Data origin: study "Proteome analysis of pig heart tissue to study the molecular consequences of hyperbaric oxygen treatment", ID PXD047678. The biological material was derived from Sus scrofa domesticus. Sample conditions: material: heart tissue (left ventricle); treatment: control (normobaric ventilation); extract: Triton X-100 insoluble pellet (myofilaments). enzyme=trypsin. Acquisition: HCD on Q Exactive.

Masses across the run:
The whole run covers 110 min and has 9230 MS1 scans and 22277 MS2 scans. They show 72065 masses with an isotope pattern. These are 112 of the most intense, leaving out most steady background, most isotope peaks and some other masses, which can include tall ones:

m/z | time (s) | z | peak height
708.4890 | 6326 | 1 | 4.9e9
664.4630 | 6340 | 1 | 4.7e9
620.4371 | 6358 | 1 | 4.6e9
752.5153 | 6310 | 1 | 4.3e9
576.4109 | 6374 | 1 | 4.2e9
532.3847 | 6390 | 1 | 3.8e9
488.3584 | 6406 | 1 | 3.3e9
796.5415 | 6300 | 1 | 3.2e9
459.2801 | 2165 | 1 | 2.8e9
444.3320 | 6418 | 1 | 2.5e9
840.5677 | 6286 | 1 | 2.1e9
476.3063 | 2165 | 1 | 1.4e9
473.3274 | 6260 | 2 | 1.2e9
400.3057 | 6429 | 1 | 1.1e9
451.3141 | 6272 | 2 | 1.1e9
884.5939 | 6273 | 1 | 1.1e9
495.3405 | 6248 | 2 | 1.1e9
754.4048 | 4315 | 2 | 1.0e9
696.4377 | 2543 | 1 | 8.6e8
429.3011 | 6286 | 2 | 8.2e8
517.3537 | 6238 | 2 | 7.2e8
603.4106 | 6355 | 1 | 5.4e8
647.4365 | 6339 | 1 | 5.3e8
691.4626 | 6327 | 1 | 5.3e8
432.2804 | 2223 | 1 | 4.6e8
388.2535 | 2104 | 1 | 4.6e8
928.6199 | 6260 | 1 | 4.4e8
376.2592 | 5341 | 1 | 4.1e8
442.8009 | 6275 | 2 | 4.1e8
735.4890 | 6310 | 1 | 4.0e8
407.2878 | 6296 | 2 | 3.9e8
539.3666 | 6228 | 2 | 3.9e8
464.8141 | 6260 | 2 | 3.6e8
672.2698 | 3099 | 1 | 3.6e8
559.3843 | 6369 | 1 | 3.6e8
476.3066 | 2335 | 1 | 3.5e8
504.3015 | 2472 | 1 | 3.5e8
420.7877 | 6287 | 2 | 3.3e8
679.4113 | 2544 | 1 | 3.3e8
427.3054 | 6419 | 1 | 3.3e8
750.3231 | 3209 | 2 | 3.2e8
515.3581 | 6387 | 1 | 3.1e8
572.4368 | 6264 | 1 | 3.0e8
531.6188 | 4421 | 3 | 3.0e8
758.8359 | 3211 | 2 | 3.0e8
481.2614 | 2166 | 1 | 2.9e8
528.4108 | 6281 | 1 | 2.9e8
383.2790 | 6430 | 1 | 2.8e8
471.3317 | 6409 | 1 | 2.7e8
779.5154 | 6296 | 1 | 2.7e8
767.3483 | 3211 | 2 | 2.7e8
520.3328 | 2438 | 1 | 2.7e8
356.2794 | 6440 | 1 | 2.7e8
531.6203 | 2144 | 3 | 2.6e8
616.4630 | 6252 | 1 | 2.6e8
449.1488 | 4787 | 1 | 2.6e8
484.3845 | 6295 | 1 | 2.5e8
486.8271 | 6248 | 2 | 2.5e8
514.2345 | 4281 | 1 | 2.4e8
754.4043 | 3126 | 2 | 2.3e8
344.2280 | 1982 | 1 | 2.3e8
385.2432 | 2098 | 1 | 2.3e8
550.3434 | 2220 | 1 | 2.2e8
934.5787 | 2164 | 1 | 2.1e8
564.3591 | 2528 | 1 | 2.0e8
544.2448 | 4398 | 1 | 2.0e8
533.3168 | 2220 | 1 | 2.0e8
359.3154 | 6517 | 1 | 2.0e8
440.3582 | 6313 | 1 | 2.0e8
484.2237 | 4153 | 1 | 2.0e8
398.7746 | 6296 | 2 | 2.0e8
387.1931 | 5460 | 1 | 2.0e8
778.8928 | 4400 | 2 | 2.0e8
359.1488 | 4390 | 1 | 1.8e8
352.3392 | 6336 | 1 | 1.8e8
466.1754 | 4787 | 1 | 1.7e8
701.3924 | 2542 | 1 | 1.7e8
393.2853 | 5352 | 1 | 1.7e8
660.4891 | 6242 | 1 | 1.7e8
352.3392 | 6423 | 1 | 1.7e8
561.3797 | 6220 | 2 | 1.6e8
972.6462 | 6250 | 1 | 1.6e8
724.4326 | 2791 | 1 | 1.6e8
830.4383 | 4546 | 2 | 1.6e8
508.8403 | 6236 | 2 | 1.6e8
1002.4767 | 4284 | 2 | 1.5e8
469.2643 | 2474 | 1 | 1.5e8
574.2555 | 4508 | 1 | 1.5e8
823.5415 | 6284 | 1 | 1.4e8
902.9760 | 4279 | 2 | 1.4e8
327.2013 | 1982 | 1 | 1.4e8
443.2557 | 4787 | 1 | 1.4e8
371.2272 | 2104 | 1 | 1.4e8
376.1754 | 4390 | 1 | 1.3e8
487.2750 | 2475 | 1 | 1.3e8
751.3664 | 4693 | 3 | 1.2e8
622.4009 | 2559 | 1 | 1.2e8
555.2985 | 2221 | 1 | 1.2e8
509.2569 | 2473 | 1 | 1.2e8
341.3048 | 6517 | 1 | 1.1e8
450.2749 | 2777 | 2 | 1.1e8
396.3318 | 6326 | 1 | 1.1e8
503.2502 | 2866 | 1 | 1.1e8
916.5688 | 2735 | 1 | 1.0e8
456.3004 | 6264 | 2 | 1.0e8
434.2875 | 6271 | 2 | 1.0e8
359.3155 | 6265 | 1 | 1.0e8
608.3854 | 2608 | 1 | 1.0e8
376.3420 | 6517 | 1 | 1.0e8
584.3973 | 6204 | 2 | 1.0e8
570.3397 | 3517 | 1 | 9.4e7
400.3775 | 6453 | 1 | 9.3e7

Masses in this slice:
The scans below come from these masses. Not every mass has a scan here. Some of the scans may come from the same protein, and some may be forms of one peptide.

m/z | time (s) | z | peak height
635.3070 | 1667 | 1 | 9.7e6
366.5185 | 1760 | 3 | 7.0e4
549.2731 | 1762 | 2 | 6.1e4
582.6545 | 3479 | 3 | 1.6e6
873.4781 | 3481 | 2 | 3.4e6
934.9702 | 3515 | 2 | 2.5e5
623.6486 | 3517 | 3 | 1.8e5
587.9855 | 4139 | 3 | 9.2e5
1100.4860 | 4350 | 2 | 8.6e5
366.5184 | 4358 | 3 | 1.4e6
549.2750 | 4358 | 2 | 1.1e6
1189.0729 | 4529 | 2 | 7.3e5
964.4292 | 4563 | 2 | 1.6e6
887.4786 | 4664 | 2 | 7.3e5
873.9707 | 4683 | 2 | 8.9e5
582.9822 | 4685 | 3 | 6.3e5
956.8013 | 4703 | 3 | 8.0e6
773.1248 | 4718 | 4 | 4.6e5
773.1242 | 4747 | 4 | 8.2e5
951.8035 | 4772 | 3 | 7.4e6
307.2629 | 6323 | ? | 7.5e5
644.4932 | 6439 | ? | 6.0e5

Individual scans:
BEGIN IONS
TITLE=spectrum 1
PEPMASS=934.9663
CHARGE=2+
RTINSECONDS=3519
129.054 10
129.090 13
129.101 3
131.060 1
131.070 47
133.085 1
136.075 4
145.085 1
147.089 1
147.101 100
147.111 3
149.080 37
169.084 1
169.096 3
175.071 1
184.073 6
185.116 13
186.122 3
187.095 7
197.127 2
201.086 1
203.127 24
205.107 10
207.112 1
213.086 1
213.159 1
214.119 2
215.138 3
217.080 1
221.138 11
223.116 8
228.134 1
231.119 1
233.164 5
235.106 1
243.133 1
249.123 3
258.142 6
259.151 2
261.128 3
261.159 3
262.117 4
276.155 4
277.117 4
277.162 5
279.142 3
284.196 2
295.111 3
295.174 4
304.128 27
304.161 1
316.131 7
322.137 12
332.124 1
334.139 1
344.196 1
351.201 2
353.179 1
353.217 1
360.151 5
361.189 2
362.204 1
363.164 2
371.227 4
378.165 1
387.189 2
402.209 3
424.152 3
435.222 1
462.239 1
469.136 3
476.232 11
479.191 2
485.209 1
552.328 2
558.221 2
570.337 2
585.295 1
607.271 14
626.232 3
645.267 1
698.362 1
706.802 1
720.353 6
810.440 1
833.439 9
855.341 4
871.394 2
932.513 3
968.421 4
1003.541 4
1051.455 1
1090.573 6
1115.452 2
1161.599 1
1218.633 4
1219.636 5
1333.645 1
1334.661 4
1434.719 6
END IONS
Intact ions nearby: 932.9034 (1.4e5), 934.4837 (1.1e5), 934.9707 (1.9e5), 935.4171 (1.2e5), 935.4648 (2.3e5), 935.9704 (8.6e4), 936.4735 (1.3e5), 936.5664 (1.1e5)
Candidate sequences:
  SSFLTDGASAVLIMAEEK (high)
Peak annotations:
129.10: y1-H2O+
147.11: y1+
175.07: b2+
258.14: y2-H2O+
276.16: y2+
284.20: internal AVL
304.13: b3-H2O+
322.14: b3+
332.12: internal MAE
344.20: internal FLT-H2O
362.20: internal FLT
371.23: internal SAVL
387.19: y3-H2O+
435.22: b4+
476.23: y4+
607.27: y5+
720.35: y6+
833.44: y7+
932.51: y8+
1003.54: y9+
1090.57: y10+
1161.60: y11+
1218.63: y12+
1219.64: y12+ isotope
1333.65: y13+
1434.72: y14+

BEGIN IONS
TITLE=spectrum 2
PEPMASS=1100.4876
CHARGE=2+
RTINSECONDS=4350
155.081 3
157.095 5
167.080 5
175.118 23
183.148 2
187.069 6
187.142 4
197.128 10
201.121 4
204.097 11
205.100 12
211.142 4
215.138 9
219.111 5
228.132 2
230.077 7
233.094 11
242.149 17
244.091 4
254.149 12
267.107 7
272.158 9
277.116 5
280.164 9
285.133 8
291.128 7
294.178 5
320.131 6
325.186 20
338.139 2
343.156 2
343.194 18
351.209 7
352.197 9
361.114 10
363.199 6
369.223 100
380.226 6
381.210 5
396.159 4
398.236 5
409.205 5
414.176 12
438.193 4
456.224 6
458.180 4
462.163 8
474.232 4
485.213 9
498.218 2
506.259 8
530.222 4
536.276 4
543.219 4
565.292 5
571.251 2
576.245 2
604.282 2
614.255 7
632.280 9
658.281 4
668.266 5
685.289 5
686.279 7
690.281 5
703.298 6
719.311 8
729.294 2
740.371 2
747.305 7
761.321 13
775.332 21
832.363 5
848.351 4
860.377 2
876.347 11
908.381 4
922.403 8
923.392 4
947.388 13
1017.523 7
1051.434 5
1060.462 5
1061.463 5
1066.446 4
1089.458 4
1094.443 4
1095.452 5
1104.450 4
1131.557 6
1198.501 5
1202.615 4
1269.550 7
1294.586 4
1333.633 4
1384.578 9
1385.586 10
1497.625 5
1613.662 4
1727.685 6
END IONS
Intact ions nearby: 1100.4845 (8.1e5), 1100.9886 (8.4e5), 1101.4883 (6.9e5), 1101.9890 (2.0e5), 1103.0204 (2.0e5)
Candidate sequences:
  AGLTMNDIDAFEFHEAFSGQ (high)
Peak annotations:
187.07: y2-NH3+
204.10: y2+
242.15: b3+
254.15: internal GLT-H2O
272.16: internal GLT
291.13: y3+
325.19: b4-H2O+
343.19: b4+
361.11: internal MND
414.18: internal EFH
438.19: y4+
456.22: b5-H2O+
462.16: internal TMND
474.23: b5+
485.21: internal FHEA
543.22: internal EFHE
571.25: b6-NH3+
685.29: b7-H2O+
686.28: b7-NH3+
703.30: b7+
775.33: y7+
922.40: y8+
1051.43: y9+
1198.50: y10+
1269.55: y11+
1384.58: y12+
1385.59: y12+ isotope
1497.63: y13+

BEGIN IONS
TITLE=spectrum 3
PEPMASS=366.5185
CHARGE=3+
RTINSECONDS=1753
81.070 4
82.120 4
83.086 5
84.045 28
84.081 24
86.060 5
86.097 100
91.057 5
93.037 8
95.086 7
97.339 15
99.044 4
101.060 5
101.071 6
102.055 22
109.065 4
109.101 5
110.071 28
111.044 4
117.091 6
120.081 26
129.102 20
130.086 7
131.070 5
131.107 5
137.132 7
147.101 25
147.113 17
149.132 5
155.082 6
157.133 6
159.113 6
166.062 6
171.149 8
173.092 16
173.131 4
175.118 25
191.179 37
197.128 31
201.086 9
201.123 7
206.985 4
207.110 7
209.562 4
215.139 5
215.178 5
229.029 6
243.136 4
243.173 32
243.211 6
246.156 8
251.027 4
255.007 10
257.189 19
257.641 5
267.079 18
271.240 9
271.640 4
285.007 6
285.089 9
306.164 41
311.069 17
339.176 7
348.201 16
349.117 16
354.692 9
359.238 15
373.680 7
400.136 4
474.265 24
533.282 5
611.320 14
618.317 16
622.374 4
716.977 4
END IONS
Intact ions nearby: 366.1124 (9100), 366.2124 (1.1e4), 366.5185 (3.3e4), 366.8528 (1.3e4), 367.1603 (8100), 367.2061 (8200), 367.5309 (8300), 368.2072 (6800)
Candidate sequences:
  ELM[+15.9949]PHDLAR (high)
Peak annotations:
84.05: Imm-E-H2O
86.10: Imm-L/I
102.06: a1+
110.07: Imm-H
175.12: y1+
215.14: a2+
243.14: b2+
246.16: y2+
306.16: y5++
354.69: y6++
359.24: y3+
474.27: y4+
611.32: y5+

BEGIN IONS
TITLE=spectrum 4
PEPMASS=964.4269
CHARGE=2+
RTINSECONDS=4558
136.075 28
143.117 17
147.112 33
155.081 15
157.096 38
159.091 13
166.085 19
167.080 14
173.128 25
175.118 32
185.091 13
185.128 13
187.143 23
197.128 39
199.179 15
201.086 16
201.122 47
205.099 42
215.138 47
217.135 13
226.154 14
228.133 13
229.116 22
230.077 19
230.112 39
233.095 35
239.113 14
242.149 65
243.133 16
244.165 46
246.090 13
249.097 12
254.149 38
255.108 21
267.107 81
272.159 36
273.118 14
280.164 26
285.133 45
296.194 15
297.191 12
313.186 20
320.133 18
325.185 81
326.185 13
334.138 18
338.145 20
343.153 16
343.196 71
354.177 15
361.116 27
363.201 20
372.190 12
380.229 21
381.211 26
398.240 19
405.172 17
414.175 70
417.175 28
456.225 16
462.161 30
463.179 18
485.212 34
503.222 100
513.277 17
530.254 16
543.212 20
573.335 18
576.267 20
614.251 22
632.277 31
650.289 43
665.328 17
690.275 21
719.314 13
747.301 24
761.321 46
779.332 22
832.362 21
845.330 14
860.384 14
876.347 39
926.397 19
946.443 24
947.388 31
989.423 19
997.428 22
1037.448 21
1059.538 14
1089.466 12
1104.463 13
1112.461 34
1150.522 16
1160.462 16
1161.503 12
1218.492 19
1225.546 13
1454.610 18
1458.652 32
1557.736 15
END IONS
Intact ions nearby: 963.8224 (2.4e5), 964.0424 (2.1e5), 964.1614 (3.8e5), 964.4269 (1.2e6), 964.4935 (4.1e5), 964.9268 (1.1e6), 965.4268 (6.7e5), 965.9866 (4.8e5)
Relative to scan 2, the neutral mass is about 272.12 Da lighter. The peaks in common include scan 2's b3+ and b4+. Moved by the same mass: scan 2's y7+ to 503.22 (y4+ here), y8+ to 650.29 (y5+ here), y10+ to 926.40 (y7+ here), y11+ to 997.43 (y8+ here), y12+ to 1112.46 (y9+ here).
Candidate sequences:
  AGLTMNDIDAFEFHEAF (high)
Peak annotations:
166.09: y1+
242.15: b3+
254.15: internal GLT-H2O
272.16: internal GLT
320.13: internal HEA-H2O
325.19: b4-H2O+
334.14: internal DAF
338.15: internal HEA
343.20: b4+
361.12: internal MND
414.18: internal EFH
456.23: b5-H2O+
462.16: internal TMND
463.18: internal DAFE
485.21: y4-H2O+
503.22: y4+
632.28: y5-H2O+
650.29: y5+
761.32: y6-H2O+
779.33: y6+
926.40: y7+
997.43: y8+
1112.46: y9+
1225.55: y10+
1454.61: y12+

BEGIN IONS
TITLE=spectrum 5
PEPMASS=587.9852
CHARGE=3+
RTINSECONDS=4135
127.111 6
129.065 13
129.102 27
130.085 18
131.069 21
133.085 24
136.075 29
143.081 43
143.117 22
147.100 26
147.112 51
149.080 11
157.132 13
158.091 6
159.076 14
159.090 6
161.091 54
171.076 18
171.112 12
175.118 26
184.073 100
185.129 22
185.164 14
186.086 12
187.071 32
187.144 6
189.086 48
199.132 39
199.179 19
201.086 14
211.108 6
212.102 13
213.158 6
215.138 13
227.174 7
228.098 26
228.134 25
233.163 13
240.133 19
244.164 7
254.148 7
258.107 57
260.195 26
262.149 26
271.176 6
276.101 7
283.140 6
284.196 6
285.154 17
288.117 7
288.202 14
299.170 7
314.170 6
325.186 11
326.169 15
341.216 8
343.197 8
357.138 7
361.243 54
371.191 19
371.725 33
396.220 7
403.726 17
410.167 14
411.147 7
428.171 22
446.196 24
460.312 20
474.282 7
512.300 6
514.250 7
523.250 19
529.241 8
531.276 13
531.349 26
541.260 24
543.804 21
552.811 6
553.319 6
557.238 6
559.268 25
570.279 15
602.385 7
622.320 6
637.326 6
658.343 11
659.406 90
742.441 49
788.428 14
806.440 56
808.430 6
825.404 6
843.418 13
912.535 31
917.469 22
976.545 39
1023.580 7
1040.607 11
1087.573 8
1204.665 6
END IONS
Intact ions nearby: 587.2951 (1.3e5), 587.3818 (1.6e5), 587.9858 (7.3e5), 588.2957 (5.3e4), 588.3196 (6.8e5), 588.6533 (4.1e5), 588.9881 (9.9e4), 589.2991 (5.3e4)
Candidate sequences:
  STGEALVQGLM[+15.9949]GAAVTLK (high)
Peak annotations:
129.10: y1-H2O+
130.09: y1-NH3+
147.11: y1+
161.09: a2+
171.08: b2-H2O+
189.09: b2+
228.10: b3-H2O+
258.11: internal GEA
260.20: y2+
276.10: internal M[+15.9949]GA
284.20: internal ALV
285.15: internal VQG
288.12: internal TGE
299.17: internal QGL
314.17: internal EAL
341.22: internal LVQ
343.20: internal AAVT
357.14: b4-H2O+
361.24: y3+
371.19: internal GEAL
371.73: y8-CH4SO++
403.73: y8++
460.31: y4+
531.28: a6+
531.35: y5+
541.26: b6-H2O+
543.80: y11-H2O++
552.81: y11++
559.27: b6+
602.39: y6+
658.34: b7+
659.41: y7+
742.44: y8-CH4SO+
788.43: y8-H2O+
806.44: y8+
825.40: b9-H2O+
843.42: b9+
976.55: y10+
1040.61: y11-CH4SO+
1087.57: y11-NH3+

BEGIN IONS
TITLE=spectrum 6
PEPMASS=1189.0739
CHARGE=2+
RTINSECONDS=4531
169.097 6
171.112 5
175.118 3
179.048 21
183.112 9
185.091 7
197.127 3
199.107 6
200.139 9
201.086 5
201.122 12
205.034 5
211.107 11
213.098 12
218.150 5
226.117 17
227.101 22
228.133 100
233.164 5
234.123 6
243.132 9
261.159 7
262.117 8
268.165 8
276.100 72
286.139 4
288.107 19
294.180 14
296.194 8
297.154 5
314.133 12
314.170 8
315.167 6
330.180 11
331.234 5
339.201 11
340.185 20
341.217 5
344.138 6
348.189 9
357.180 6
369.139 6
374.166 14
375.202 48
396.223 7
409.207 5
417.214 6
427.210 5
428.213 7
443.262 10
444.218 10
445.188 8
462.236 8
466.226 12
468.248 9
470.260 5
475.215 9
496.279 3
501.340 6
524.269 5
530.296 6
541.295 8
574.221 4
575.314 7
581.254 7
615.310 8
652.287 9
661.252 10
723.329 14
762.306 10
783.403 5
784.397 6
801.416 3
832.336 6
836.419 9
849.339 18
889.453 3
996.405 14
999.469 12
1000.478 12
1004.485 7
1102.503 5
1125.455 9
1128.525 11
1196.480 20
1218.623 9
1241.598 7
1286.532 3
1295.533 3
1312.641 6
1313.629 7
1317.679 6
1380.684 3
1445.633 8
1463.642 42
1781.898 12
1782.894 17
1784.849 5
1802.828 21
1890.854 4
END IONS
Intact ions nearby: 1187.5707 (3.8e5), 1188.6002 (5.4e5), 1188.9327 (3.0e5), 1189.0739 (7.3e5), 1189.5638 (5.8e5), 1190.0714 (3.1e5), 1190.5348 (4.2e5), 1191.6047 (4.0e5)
Candidate sequences:
  LNFLSPELPAVAEFSTSETMGH (high)
Peak annotations:
200.14: a2+
211.11: b2-NH3+
213.10: y2+
228.13: b2+
268.17: internal PAV
314.13: internal SPE
330.18: internal FLS-H2O
339.20: internal PAVA
340.19: internal PEL
344.14: y3+
348.19: internal FLS
375.20: b3+
445.19: y4+
462.24: internal NFLS
574.22: y5+
575.31: b5+
615.31: internal PAVAEF
661.25: y6+
723.33: y14-H2O++
762.31: y7+
783.40: b7-H2O+
784.40: b7-NH3+
801.42: b7+
849.34: y8+
996.41: y9+
1125.46: y10+
1196.48: y11+
1295.53: y12+
1445.63: y14-H2O+
1463.64: y14+
1784.85: y17-H2O+
1802.83: y17+

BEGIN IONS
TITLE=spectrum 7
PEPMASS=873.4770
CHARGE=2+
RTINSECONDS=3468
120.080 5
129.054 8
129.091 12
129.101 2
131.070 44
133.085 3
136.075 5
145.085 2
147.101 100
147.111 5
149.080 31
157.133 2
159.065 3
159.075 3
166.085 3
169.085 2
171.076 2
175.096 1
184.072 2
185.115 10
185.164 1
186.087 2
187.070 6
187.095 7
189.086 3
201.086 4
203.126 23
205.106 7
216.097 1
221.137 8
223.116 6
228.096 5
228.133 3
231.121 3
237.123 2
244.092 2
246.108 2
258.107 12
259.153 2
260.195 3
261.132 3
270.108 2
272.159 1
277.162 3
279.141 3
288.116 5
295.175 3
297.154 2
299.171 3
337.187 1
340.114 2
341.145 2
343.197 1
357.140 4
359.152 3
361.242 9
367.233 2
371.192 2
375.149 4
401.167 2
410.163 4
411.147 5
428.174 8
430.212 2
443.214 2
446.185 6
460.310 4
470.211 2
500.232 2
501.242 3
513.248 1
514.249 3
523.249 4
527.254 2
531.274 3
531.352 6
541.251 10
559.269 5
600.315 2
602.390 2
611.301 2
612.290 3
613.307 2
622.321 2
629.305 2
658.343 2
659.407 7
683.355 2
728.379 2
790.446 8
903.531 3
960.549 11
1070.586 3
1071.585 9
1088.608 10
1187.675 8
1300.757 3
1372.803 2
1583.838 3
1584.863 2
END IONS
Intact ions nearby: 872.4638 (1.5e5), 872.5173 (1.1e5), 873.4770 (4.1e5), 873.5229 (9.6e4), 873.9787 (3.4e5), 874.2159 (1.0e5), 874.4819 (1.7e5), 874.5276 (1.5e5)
Against scan 5, the neutral mass is about 15.99 Da lighter. The peaks in common include scan 5's b7+, y1+, y2+, y3+, y4+, y5+, y6+ and y7+. Moved by the same mass: scan 5's y8+ to 790.45, y10+ to 960.55.
Candidate sequences:
  STGEALVQGLMGAAVTLK (high)
Peak annotations:
129.10: y1-H2O+
147.11: y1+
171.08: b2-H2O+
189.09: b2+
228.10: b3-H2O+
246.11: b3+
258.11: internal GEA
260.20: y2+
270.11: internal TGE-H2O
272.16: internal AVT
288.12: internal TGE
299.17: internal QGL
343.20: internal AAVT
357.14: b4-H2O+
359.15: internal TGEA
361.24: y3+
371.19: internal GEAL
375.15: b4+
428.17: b5-H2O+
430.21: internal QGLM
446.19: b5+
460.31: y4+
531.27: a6+
531.35: y5+
559.27: b6+
602.39: y6+
658.34: b7+
659.41: y7+
790.45: y8+
903.53: y9+
960.55: y10+
1071.59: y11-NH3+
1088.61: y11+
1187.68: y12+
1300.76: y13+

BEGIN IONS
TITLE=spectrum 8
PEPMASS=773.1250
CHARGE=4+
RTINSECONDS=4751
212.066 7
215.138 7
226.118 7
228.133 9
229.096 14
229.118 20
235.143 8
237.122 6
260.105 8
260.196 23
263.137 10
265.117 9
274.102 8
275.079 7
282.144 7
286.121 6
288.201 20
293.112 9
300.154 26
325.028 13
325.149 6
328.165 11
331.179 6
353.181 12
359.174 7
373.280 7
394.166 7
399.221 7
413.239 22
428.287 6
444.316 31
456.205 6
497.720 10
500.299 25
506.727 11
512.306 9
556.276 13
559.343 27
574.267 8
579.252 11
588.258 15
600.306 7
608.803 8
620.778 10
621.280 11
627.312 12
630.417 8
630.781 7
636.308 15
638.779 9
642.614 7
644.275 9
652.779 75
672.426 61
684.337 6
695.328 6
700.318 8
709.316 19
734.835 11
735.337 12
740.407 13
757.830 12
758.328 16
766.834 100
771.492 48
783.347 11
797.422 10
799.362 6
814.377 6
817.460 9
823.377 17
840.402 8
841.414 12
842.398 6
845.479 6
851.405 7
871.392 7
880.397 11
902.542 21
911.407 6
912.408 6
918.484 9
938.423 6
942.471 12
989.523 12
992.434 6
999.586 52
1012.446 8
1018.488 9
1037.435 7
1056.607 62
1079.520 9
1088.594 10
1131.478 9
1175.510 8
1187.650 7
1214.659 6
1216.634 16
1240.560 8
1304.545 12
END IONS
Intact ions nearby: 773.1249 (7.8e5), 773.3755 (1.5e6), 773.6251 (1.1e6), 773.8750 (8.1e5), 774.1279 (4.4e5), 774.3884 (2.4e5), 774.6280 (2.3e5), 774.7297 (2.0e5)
Candidate sequences:
  TGDKPHM[+15.9949]QTYEIDLNNC[+57.0215]GPMVLDALIK (high)
Peak annotations:
228.13: internal LN
229.12: internal ID
237.12: internal TY-CO
260.20: y2+
265.12: internal TY
274.10: b3+
275.08: internal NC[+57.0215]
286.12: internal GPM
293.11: internal YE
300.15: internal LDA
328.17: internal PMV
373.28: y3+
399.22: internal VLDA
413.24: internal LDAL
444.32: y4+
456.21: b8++
497.72: b9-H2O++
500.30: y9++
506.73: b9++
556.28: internal PMVLD
559.34: y5+
579.25: b10-H2O++
588.26: b10++
600.31: y11-NH3++
627.31: internal PMVLDA
636.31: b6+
652.78: b11++
672.43: y6+
700.32: b12-H2O++
709.32: b12++
757.83: b13-H2O++
758.33: b13-NH3++
766.83: b13++
771.49: y7+
783.35: b7+
814.38: b14-H2O++
823.38: b14++
871.39: b15-H2O++
880.40: b15++
902.54: y8+
911.41: b8+
912.41: b8+ isotope
999.59: y9+
1012.45: b9+
1037.44: b18-NH3++
1056.61: y10+
1175.51: b10+
1216.63: y11+
1240.56: b11-CH4SO+
1304.55: b11+

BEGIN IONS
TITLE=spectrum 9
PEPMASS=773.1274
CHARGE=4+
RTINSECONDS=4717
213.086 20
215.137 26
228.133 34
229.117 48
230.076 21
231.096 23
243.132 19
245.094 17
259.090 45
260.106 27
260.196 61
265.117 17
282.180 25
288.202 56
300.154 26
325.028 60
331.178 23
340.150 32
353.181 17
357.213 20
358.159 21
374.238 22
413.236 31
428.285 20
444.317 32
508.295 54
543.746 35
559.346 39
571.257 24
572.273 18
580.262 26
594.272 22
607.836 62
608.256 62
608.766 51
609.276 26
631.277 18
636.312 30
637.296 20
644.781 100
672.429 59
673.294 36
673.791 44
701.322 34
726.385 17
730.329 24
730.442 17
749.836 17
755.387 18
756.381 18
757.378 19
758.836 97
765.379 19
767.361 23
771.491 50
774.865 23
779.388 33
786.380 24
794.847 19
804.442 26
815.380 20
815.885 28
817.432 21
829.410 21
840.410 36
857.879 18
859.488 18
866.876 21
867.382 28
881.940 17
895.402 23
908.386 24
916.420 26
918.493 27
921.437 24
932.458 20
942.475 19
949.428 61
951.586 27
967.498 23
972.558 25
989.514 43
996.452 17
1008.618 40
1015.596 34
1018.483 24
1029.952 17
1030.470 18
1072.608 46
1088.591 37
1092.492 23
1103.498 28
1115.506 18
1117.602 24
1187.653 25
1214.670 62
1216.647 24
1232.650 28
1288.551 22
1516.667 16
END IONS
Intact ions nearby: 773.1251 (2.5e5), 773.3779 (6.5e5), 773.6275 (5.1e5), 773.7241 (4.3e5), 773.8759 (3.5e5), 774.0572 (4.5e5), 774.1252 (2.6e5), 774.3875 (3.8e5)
The same precursor as scan 8. A modification may sit on another residue here, which would move the fragments between the two sites. The peaks in common include scan 8's b6+, y2+, y4+, y5+, y6+ and y7+.
Candidate sequences:
  TGDKPHMQTYEIDLNNC[+57.0215]GPM[+15.9949]VLDALIK (high)
Peak annotations:
260.20: y2+
300.15: internal LDA
340.15: internal EID-H2O
358.16: internal EID
413.24: internal LDAL
444.32: y4+
508.30: y9++
559.35: y5+
571.26: b10-H2O++
572.27: internal PM[+15.9949]VLD
580.26: b10++
636.31: b6+
644.78: b11++
672.43: y6+
673.29: b17+++
701.32: b12++
749.84: b13-H2O++
758.84: b13++
767.36: b7+
771.49: y7+
815.38: b14++
815.89: b14++ isotope
895.40: b8+
951.59: y9-CH4SO+
996.45: b9+
1015.60: y9+
1072.61: y10+
1232.65: y11+
1288.55: b11+
1516.67: b13+

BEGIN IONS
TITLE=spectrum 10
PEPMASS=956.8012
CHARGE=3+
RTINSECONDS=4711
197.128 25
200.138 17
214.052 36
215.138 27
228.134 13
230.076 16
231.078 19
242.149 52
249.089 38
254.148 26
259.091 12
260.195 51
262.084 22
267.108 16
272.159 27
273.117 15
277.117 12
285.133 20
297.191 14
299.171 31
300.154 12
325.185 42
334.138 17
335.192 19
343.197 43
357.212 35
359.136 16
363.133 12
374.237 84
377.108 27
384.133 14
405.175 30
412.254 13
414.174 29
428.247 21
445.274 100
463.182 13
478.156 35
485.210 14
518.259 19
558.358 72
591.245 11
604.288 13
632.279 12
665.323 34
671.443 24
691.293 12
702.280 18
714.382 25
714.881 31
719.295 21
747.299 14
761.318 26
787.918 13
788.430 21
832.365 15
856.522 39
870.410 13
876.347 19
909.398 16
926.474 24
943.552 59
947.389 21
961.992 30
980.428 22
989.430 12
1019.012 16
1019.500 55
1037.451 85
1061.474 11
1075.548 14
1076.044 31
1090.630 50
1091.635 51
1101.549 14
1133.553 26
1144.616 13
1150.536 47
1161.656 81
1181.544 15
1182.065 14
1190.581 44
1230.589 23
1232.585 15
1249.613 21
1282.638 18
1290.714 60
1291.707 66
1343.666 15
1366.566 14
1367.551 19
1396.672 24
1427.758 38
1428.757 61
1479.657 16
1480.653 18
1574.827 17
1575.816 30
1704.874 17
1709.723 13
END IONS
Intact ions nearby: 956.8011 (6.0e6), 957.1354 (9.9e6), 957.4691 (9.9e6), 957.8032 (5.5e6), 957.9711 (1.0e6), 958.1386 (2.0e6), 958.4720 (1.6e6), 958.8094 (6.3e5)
Candidate sequences:
  AGLTM[+15.9949]NDIDAFEFHEAFSGQILANLK (high)
Peak annotations:
242.15: b3+
254.15: internal GLT-H2O
260.20: y2+
272.16: internal GLT
273.12: internal SGQ
299.17: internal GQI
300.15: internal IDA
325.19: b4-H2O+
334.14: internal DAF
343.20: b4+
357.21: y3-NH3+
363.13: internal TM[+15.9949]N
374.24: y3+
377.11: internal M[+15.9949]ND
412.25: internal GQIL
414.17: internal EFH
428.25: y4-NH3+
445.27: y4+
463.18: internal DAFE
478.16: internal TM[+15.9949]ND
485.21: internal FHEA
558.36: y5+
671.44: y6+
702.28: b7-NH3+
714.38: y13++
714.88: y13++ isotope
719.30: b7+
787.92: y14++
856.52: y8+
943.55: y9+
1019.01: y18++
1075.55: y19++
1076.04: y19++ isotope
1090.63: y10+
1091.64: y10+ isotope
1161.66: y11+
1427.76: y13+
1428.76: y13+ isotope
1574.83: y14+

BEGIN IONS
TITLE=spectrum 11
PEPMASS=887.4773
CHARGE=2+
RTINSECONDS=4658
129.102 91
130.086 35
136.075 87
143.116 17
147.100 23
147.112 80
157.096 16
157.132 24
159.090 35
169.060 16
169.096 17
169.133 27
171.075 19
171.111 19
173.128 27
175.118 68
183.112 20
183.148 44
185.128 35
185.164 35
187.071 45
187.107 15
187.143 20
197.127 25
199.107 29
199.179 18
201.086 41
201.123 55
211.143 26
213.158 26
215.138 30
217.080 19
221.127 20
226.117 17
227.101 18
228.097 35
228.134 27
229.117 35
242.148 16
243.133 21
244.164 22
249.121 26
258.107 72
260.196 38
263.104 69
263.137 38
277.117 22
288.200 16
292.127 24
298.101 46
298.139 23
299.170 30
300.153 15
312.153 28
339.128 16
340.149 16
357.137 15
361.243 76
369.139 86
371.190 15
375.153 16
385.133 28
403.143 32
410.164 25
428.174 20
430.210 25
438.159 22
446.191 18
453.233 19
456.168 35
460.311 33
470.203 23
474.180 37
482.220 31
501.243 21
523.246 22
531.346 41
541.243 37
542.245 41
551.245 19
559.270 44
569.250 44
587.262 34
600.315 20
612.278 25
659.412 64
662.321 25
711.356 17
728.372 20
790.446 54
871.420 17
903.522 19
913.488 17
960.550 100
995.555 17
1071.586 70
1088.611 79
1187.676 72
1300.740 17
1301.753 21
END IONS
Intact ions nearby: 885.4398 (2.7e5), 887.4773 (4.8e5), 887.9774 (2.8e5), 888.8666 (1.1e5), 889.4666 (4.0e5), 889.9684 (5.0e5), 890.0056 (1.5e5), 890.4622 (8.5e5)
Relative to scan 7, this peptide measures about 28.00 Da heavier. Shared peaks include that scan's y4+, y5+, y7+, y8+, y9+, y10+, y11+ and y12+. Moved by the same mass: scan 7's b2+ to 217.08, b4+ to 403.14, b5+ to 474.18, b6+ to 587.26.
Candidate sequences:
  S[+27.9949]TGEALVQGLMGAAVTLK (low)
  ST[+27.9949]GEALVQGLMGAAVTLK (very low)
The doubt is over which residue is modified.
Peak annotations under the best match:
129.10: y1-H2O+
130.09: y1-NH3+
147.11: y1+
217.08: b2+
242.15: internal AAV
258.11: internal GEA
260.20: y2+
299.17: internal QGL
361.24: y3+
371.19: internal GEAL
385.13: b4-H2O+
403.14: b4+
430.21: internal QGLM
456.17: b5-H2O+
460.31: y4+
474.18: b5+
531.35: y5+
559.27: a6+
569.25: b6-H2O+
587.26: b6+
659.41: y7+
790.45: y8+
871.42: b9+
903.52: y9+
960.55: y10+
1071.59: y11-NH3+
1088.61: y11+
1187.68: y12+

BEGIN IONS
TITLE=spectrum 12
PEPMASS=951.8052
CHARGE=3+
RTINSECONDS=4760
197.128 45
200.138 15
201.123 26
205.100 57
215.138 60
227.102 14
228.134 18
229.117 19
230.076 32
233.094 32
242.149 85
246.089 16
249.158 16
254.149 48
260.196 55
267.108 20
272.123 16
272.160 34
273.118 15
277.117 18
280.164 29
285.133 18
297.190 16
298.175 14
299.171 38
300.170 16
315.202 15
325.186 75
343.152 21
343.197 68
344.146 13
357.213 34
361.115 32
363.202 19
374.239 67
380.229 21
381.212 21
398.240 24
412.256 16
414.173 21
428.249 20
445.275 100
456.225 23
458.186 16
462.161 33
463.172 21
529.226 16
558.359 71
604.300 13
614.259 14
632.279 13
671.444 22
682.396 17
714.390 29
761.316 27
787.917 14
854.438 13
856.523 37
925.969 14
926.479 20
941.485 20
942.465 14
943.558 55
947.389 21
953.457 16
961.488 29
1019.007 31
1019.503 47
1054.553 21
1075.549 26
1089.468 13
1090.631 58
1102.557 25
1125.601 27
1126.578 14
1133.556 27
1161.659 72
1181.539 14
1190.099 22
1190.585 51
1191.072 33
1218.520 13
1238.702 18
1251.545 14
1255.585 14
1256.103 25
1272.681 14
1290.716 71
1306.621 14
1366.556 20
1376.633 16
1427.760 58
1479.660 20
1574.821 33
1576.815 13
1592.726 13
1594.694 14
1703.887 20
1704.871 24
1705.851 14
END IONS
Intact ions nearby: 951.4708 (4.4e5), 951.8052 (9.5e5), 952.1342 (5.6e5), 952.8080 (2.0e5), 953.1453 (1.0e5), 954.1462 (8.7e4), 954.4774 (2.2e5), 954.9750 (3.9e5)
Candidate sequences:
  AGLTMNDIDAFEFHEAFSGQILANLK at M+1 (medium)
  AGLTMN[+0.9840]DIDAFEFHEAFSGQILANLK (very low)
The extra dalton could be deamidation or an isotope peak.
Peak annotations under the best match:
197.13: internal LT-H2O
200.14: internal NL-CO
201.12: internal DI-CO
205.10: internal TM-CO
215.14: internal LT
228.13: internal NL
229.12: internal DI
230.08: internal ND
233.09: internal TM
242.15: b3+
246.09: internal MN
254.15: internal GLT-H2O
260.20: y2+
267.11: internal HE
272.16: internal GLT
273.12: internal SGQ
277.12: internal FE
285.13: internal FH
299.17: internal GQI
315.20: a4+
325.19: b4-H2O+
343.20: b4+
344.15: internal DID
357.21: y3-NH3+
361.12: internal MND
374.24: y3+
412.26: internal GQIL
414.17: internal EFH
428.25: y4-NH3+
445.28: y4+
456.23: b5-H2O+
458.19: internal NDID
462.16: internal TMND
558.36: y5+
671.44: y6+
714.39: y13++
787.92: y14++
856.52: y8+
925.97: y16++
943.56: y9+
961.49: y17++
1019.01: y18++
1019.50: y18++ isotope
1075.55: y19++
1090.63: y10+
1161.66: y11+
1190.10: y21++
1255.59: y22++
1272.68: y12-H2O+
1290.72: y12+
1427.76: y13+
1574.82: y14+
1703.89: y15+

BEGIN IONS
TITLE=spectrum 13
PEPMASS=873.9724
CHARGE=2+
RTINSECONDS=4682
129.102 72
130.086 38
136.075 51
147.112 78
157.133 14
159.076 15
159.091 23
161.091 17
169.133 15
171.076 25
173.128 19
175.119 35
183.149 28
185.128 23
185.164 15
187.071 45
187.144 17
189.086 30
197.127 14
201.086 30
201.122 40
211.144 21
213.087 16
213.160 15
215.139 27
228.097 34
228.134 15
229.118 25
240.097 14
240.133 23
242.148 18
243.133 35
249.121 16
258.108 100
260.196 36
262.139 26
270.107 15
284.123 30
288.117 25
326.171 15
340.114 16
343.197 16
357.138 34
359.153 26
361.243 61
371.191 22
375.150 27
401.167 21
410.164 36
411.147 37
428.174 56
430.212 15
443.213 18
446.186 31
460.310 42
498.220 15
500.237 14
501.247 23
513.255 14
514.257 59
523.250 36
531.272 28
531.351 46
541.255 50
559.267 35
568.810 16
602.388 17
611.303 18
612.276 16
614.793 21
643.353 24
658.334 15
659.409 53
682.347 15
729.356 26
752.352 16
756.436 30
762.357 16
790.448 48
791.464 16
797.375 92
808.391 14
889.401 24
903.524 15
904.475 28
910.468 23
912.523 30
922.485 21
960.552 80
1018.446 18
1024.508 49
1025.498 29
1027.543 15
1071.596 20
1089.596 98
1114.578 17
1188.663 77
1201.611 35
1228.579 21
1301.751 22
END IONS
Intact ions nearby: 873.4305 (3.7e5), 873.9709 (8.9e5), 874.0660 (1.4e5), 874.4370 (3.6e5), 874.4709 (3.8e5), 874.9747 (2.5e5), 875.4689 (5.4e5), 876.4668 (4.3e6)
Compared with scan 7, this peptide measures about 0.99 Da heavier. Shared peaks include that scan's y3+, y4+, y5+, y6+, y7+, y8+, y9+ and y10+. Shifted by that mass: scan 7's y11+ to 1089.60, y12+ to 1188.66, y13+ to 1301.75.
Candidate sequences:
  STGEALVQ[+0.9840]GLMGAAVTLK (high)
Peak annotations:
129.10: y1-H2O+
130.09: y1-NH3+
147.11: y1+
161.09: a2+
171.08: b2-H2O+
189.09: b2+
228.10: b3-H2O+
240.10: internal GEA-H2O
242.15: internal AAV
258.11: internal GEA
260.20: y2+
270.11: internal TGE-H2O
288.12: internal TGE
343.20: internal AAVT
357.14: b4-H2O+
359.15: internal TGEA
361.24: y3+
371.19: internal GEAL
375.15: b4+
428.17: b5-H2O+
446.19: b5+
460.31: y4+
531.27: a6+
531.35: y5+
541.26: b6-H2O+
559.27: b6+
602.39: y6+
658.33: b7+
659.41: y7+
790.45: y8+
903.52: y9+
960.55: y10+
1071.60: y11-H2O+
1089.60: y11+
1188.66: y12+
1301.75: y13+

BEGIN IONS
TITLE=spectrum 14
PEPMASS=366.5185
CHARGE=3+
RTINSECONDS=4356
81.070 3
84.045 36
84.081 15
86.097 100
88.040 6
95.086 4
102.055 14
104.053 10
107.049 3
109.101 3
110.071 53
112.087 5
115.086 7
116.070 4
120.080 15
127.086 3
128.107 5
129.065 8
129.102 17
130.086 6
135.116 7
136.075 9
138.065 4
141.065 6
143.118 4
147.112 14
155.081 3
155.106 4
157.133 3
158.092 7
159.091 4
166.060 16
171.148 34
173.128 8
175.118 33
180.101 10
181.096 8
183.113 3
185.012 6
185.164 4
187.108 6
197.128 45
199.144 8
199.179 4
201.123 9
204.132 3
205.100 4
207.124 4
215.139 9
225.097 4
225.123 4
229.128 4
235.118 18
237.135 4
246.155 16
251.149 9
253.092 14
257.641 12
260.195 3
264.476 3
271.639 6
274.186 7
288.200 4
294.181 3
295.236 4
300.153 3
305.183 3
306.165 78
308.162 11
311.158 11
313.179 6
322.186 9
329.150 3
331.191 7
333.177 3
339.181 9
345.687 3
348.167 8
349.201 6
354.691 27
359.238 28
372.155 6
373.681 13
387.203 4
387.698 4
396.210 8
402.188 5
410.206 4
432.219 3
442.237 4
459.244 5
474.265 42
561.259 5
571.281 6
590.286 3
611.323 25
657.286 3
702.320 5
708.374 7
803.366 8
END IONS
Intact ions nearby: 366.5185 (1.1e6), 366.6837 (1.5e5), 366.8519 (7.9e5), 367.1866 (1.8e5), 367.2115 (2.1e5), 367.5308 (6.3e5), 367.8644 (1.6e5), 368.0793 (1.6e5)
The same precursor as scan 3, but 43 min later. Recurring here: that scan's y1+, y2+, y3+, y4+, y5+, y5++ and y6++.
Candidate sequences:
  ELM[+15.9949]PHDLAR (high)
Peak annotations:
84.05: Imm-E-H2O
86.10: Imm-L/I
88.04: Imm-D
102.06: a1+
104.05: Imm-M
110.07: Imm-H
112.09: Imm-R-NH3
158.09: y1-NH3+
175.12: y1+
207.12: internal PH-CO
215.14: a2+
225.10: internal HD-CO
225.12: b2-H2O+
229.13: y2-NH3+
235.12: internal PH
246.16: y2+
253.09: internal HD
300.15: internal DLA
306.17: y5++
345.69: y6-H2O++
354.69: y6++
359.24: y3+
372.16: b3-H2O+
474.27: y4+
611.32: y5+
708.37: y6+

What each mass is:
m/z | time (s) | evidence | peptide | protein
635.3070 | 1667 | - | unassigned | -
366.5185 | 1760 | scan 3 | ELM[+15.9949]PHDLAR | LCTHIO
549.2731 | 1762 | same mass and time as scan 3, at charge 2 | ELM[+15.9949]PHDLAR | LCTHIO
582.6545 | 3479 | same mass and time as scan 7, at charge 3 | STGEALVQGLMGAAVTLK | Ubiquinone biosynthesis protein (A0A8D1WYD6)
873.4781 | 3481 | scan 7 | STGEALVQGLMGAAVTLK | Ubiquinone biosynthesis protein (A0A8D1WYD6)
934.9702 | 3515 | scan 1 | SSFLTDGASAVLIMAEEK | LCTHIO
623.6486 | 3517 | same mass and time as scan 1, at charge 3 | SSFLTDGASAVLIMAEEK | LCTHIO
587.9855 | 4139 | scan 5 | STGEALVQGLM[+15.9949]GAAVTLK | Ubiquinone biosynthesis protein (A0A8D1WYD6)
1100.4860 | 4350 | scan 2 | AGLTMNDIDAFEFHEAFSGQ | LCTHIO
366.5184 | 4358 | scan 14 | ELM[+15.9949]PHDLAR | LCTHIO
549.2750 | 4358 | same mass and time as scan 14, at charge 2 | ELM[+15.9949]PHDLAR | LCTHIO
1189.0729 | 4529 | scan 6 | LNFLSPELPAVAEFSTSETMGH | LCTHIO
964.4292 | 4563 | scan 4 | AGLTMNDIDAFEFHEAF | LCTHIO
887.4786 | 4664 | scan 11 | S[+27.9949]TGEALVQGLMGAAVTLK (site uncertain) | Ubiquinone biosynthesis protein (A0A8D1WYD6)
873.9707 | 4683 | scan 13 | STGEALVQ[+0.9840]GLMGAAVTLK | Ubiquinone biosynthesis protein (A0A8D1WYD6)
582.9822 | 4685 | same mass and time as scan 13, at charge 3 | STGEALVQ[+0.9840]GLMGAAVTLK | Ubiquinone biosynthesis protein (A0A8D1WYD6)
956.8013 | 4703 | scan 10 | AGLTM[+15.9949]NDIDAFEFHEAFSGQILANLK | LCTHIO
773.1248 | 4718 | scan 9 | TGDKPHMQTYEIDLNNC[+57.0215]GPM[+15.9949]VLDALIK | SDHB
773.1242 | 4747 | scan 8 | TGDKPHM[+15.9949]QTYEIDLNNC[+57.0215]GPMVLDALIK | SDHB
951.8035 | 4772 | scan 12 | AGLTMNDIDAFEFHEAFSGQILANLK at M+1 (uncertain) | LCTHIO
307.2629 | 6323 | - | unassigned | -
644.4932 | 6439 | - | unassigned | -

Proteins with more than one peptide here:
- Scans 1, 2, 3, 4, 6, 10, 12 and 14: 6 peptides of Trifunctional enzyme subunit beta, mitochondrial (LCTHIO, Q9TUF6). These scans cover residues 41-49, 172-193, 276-293 and 334-359 of its 442 residues.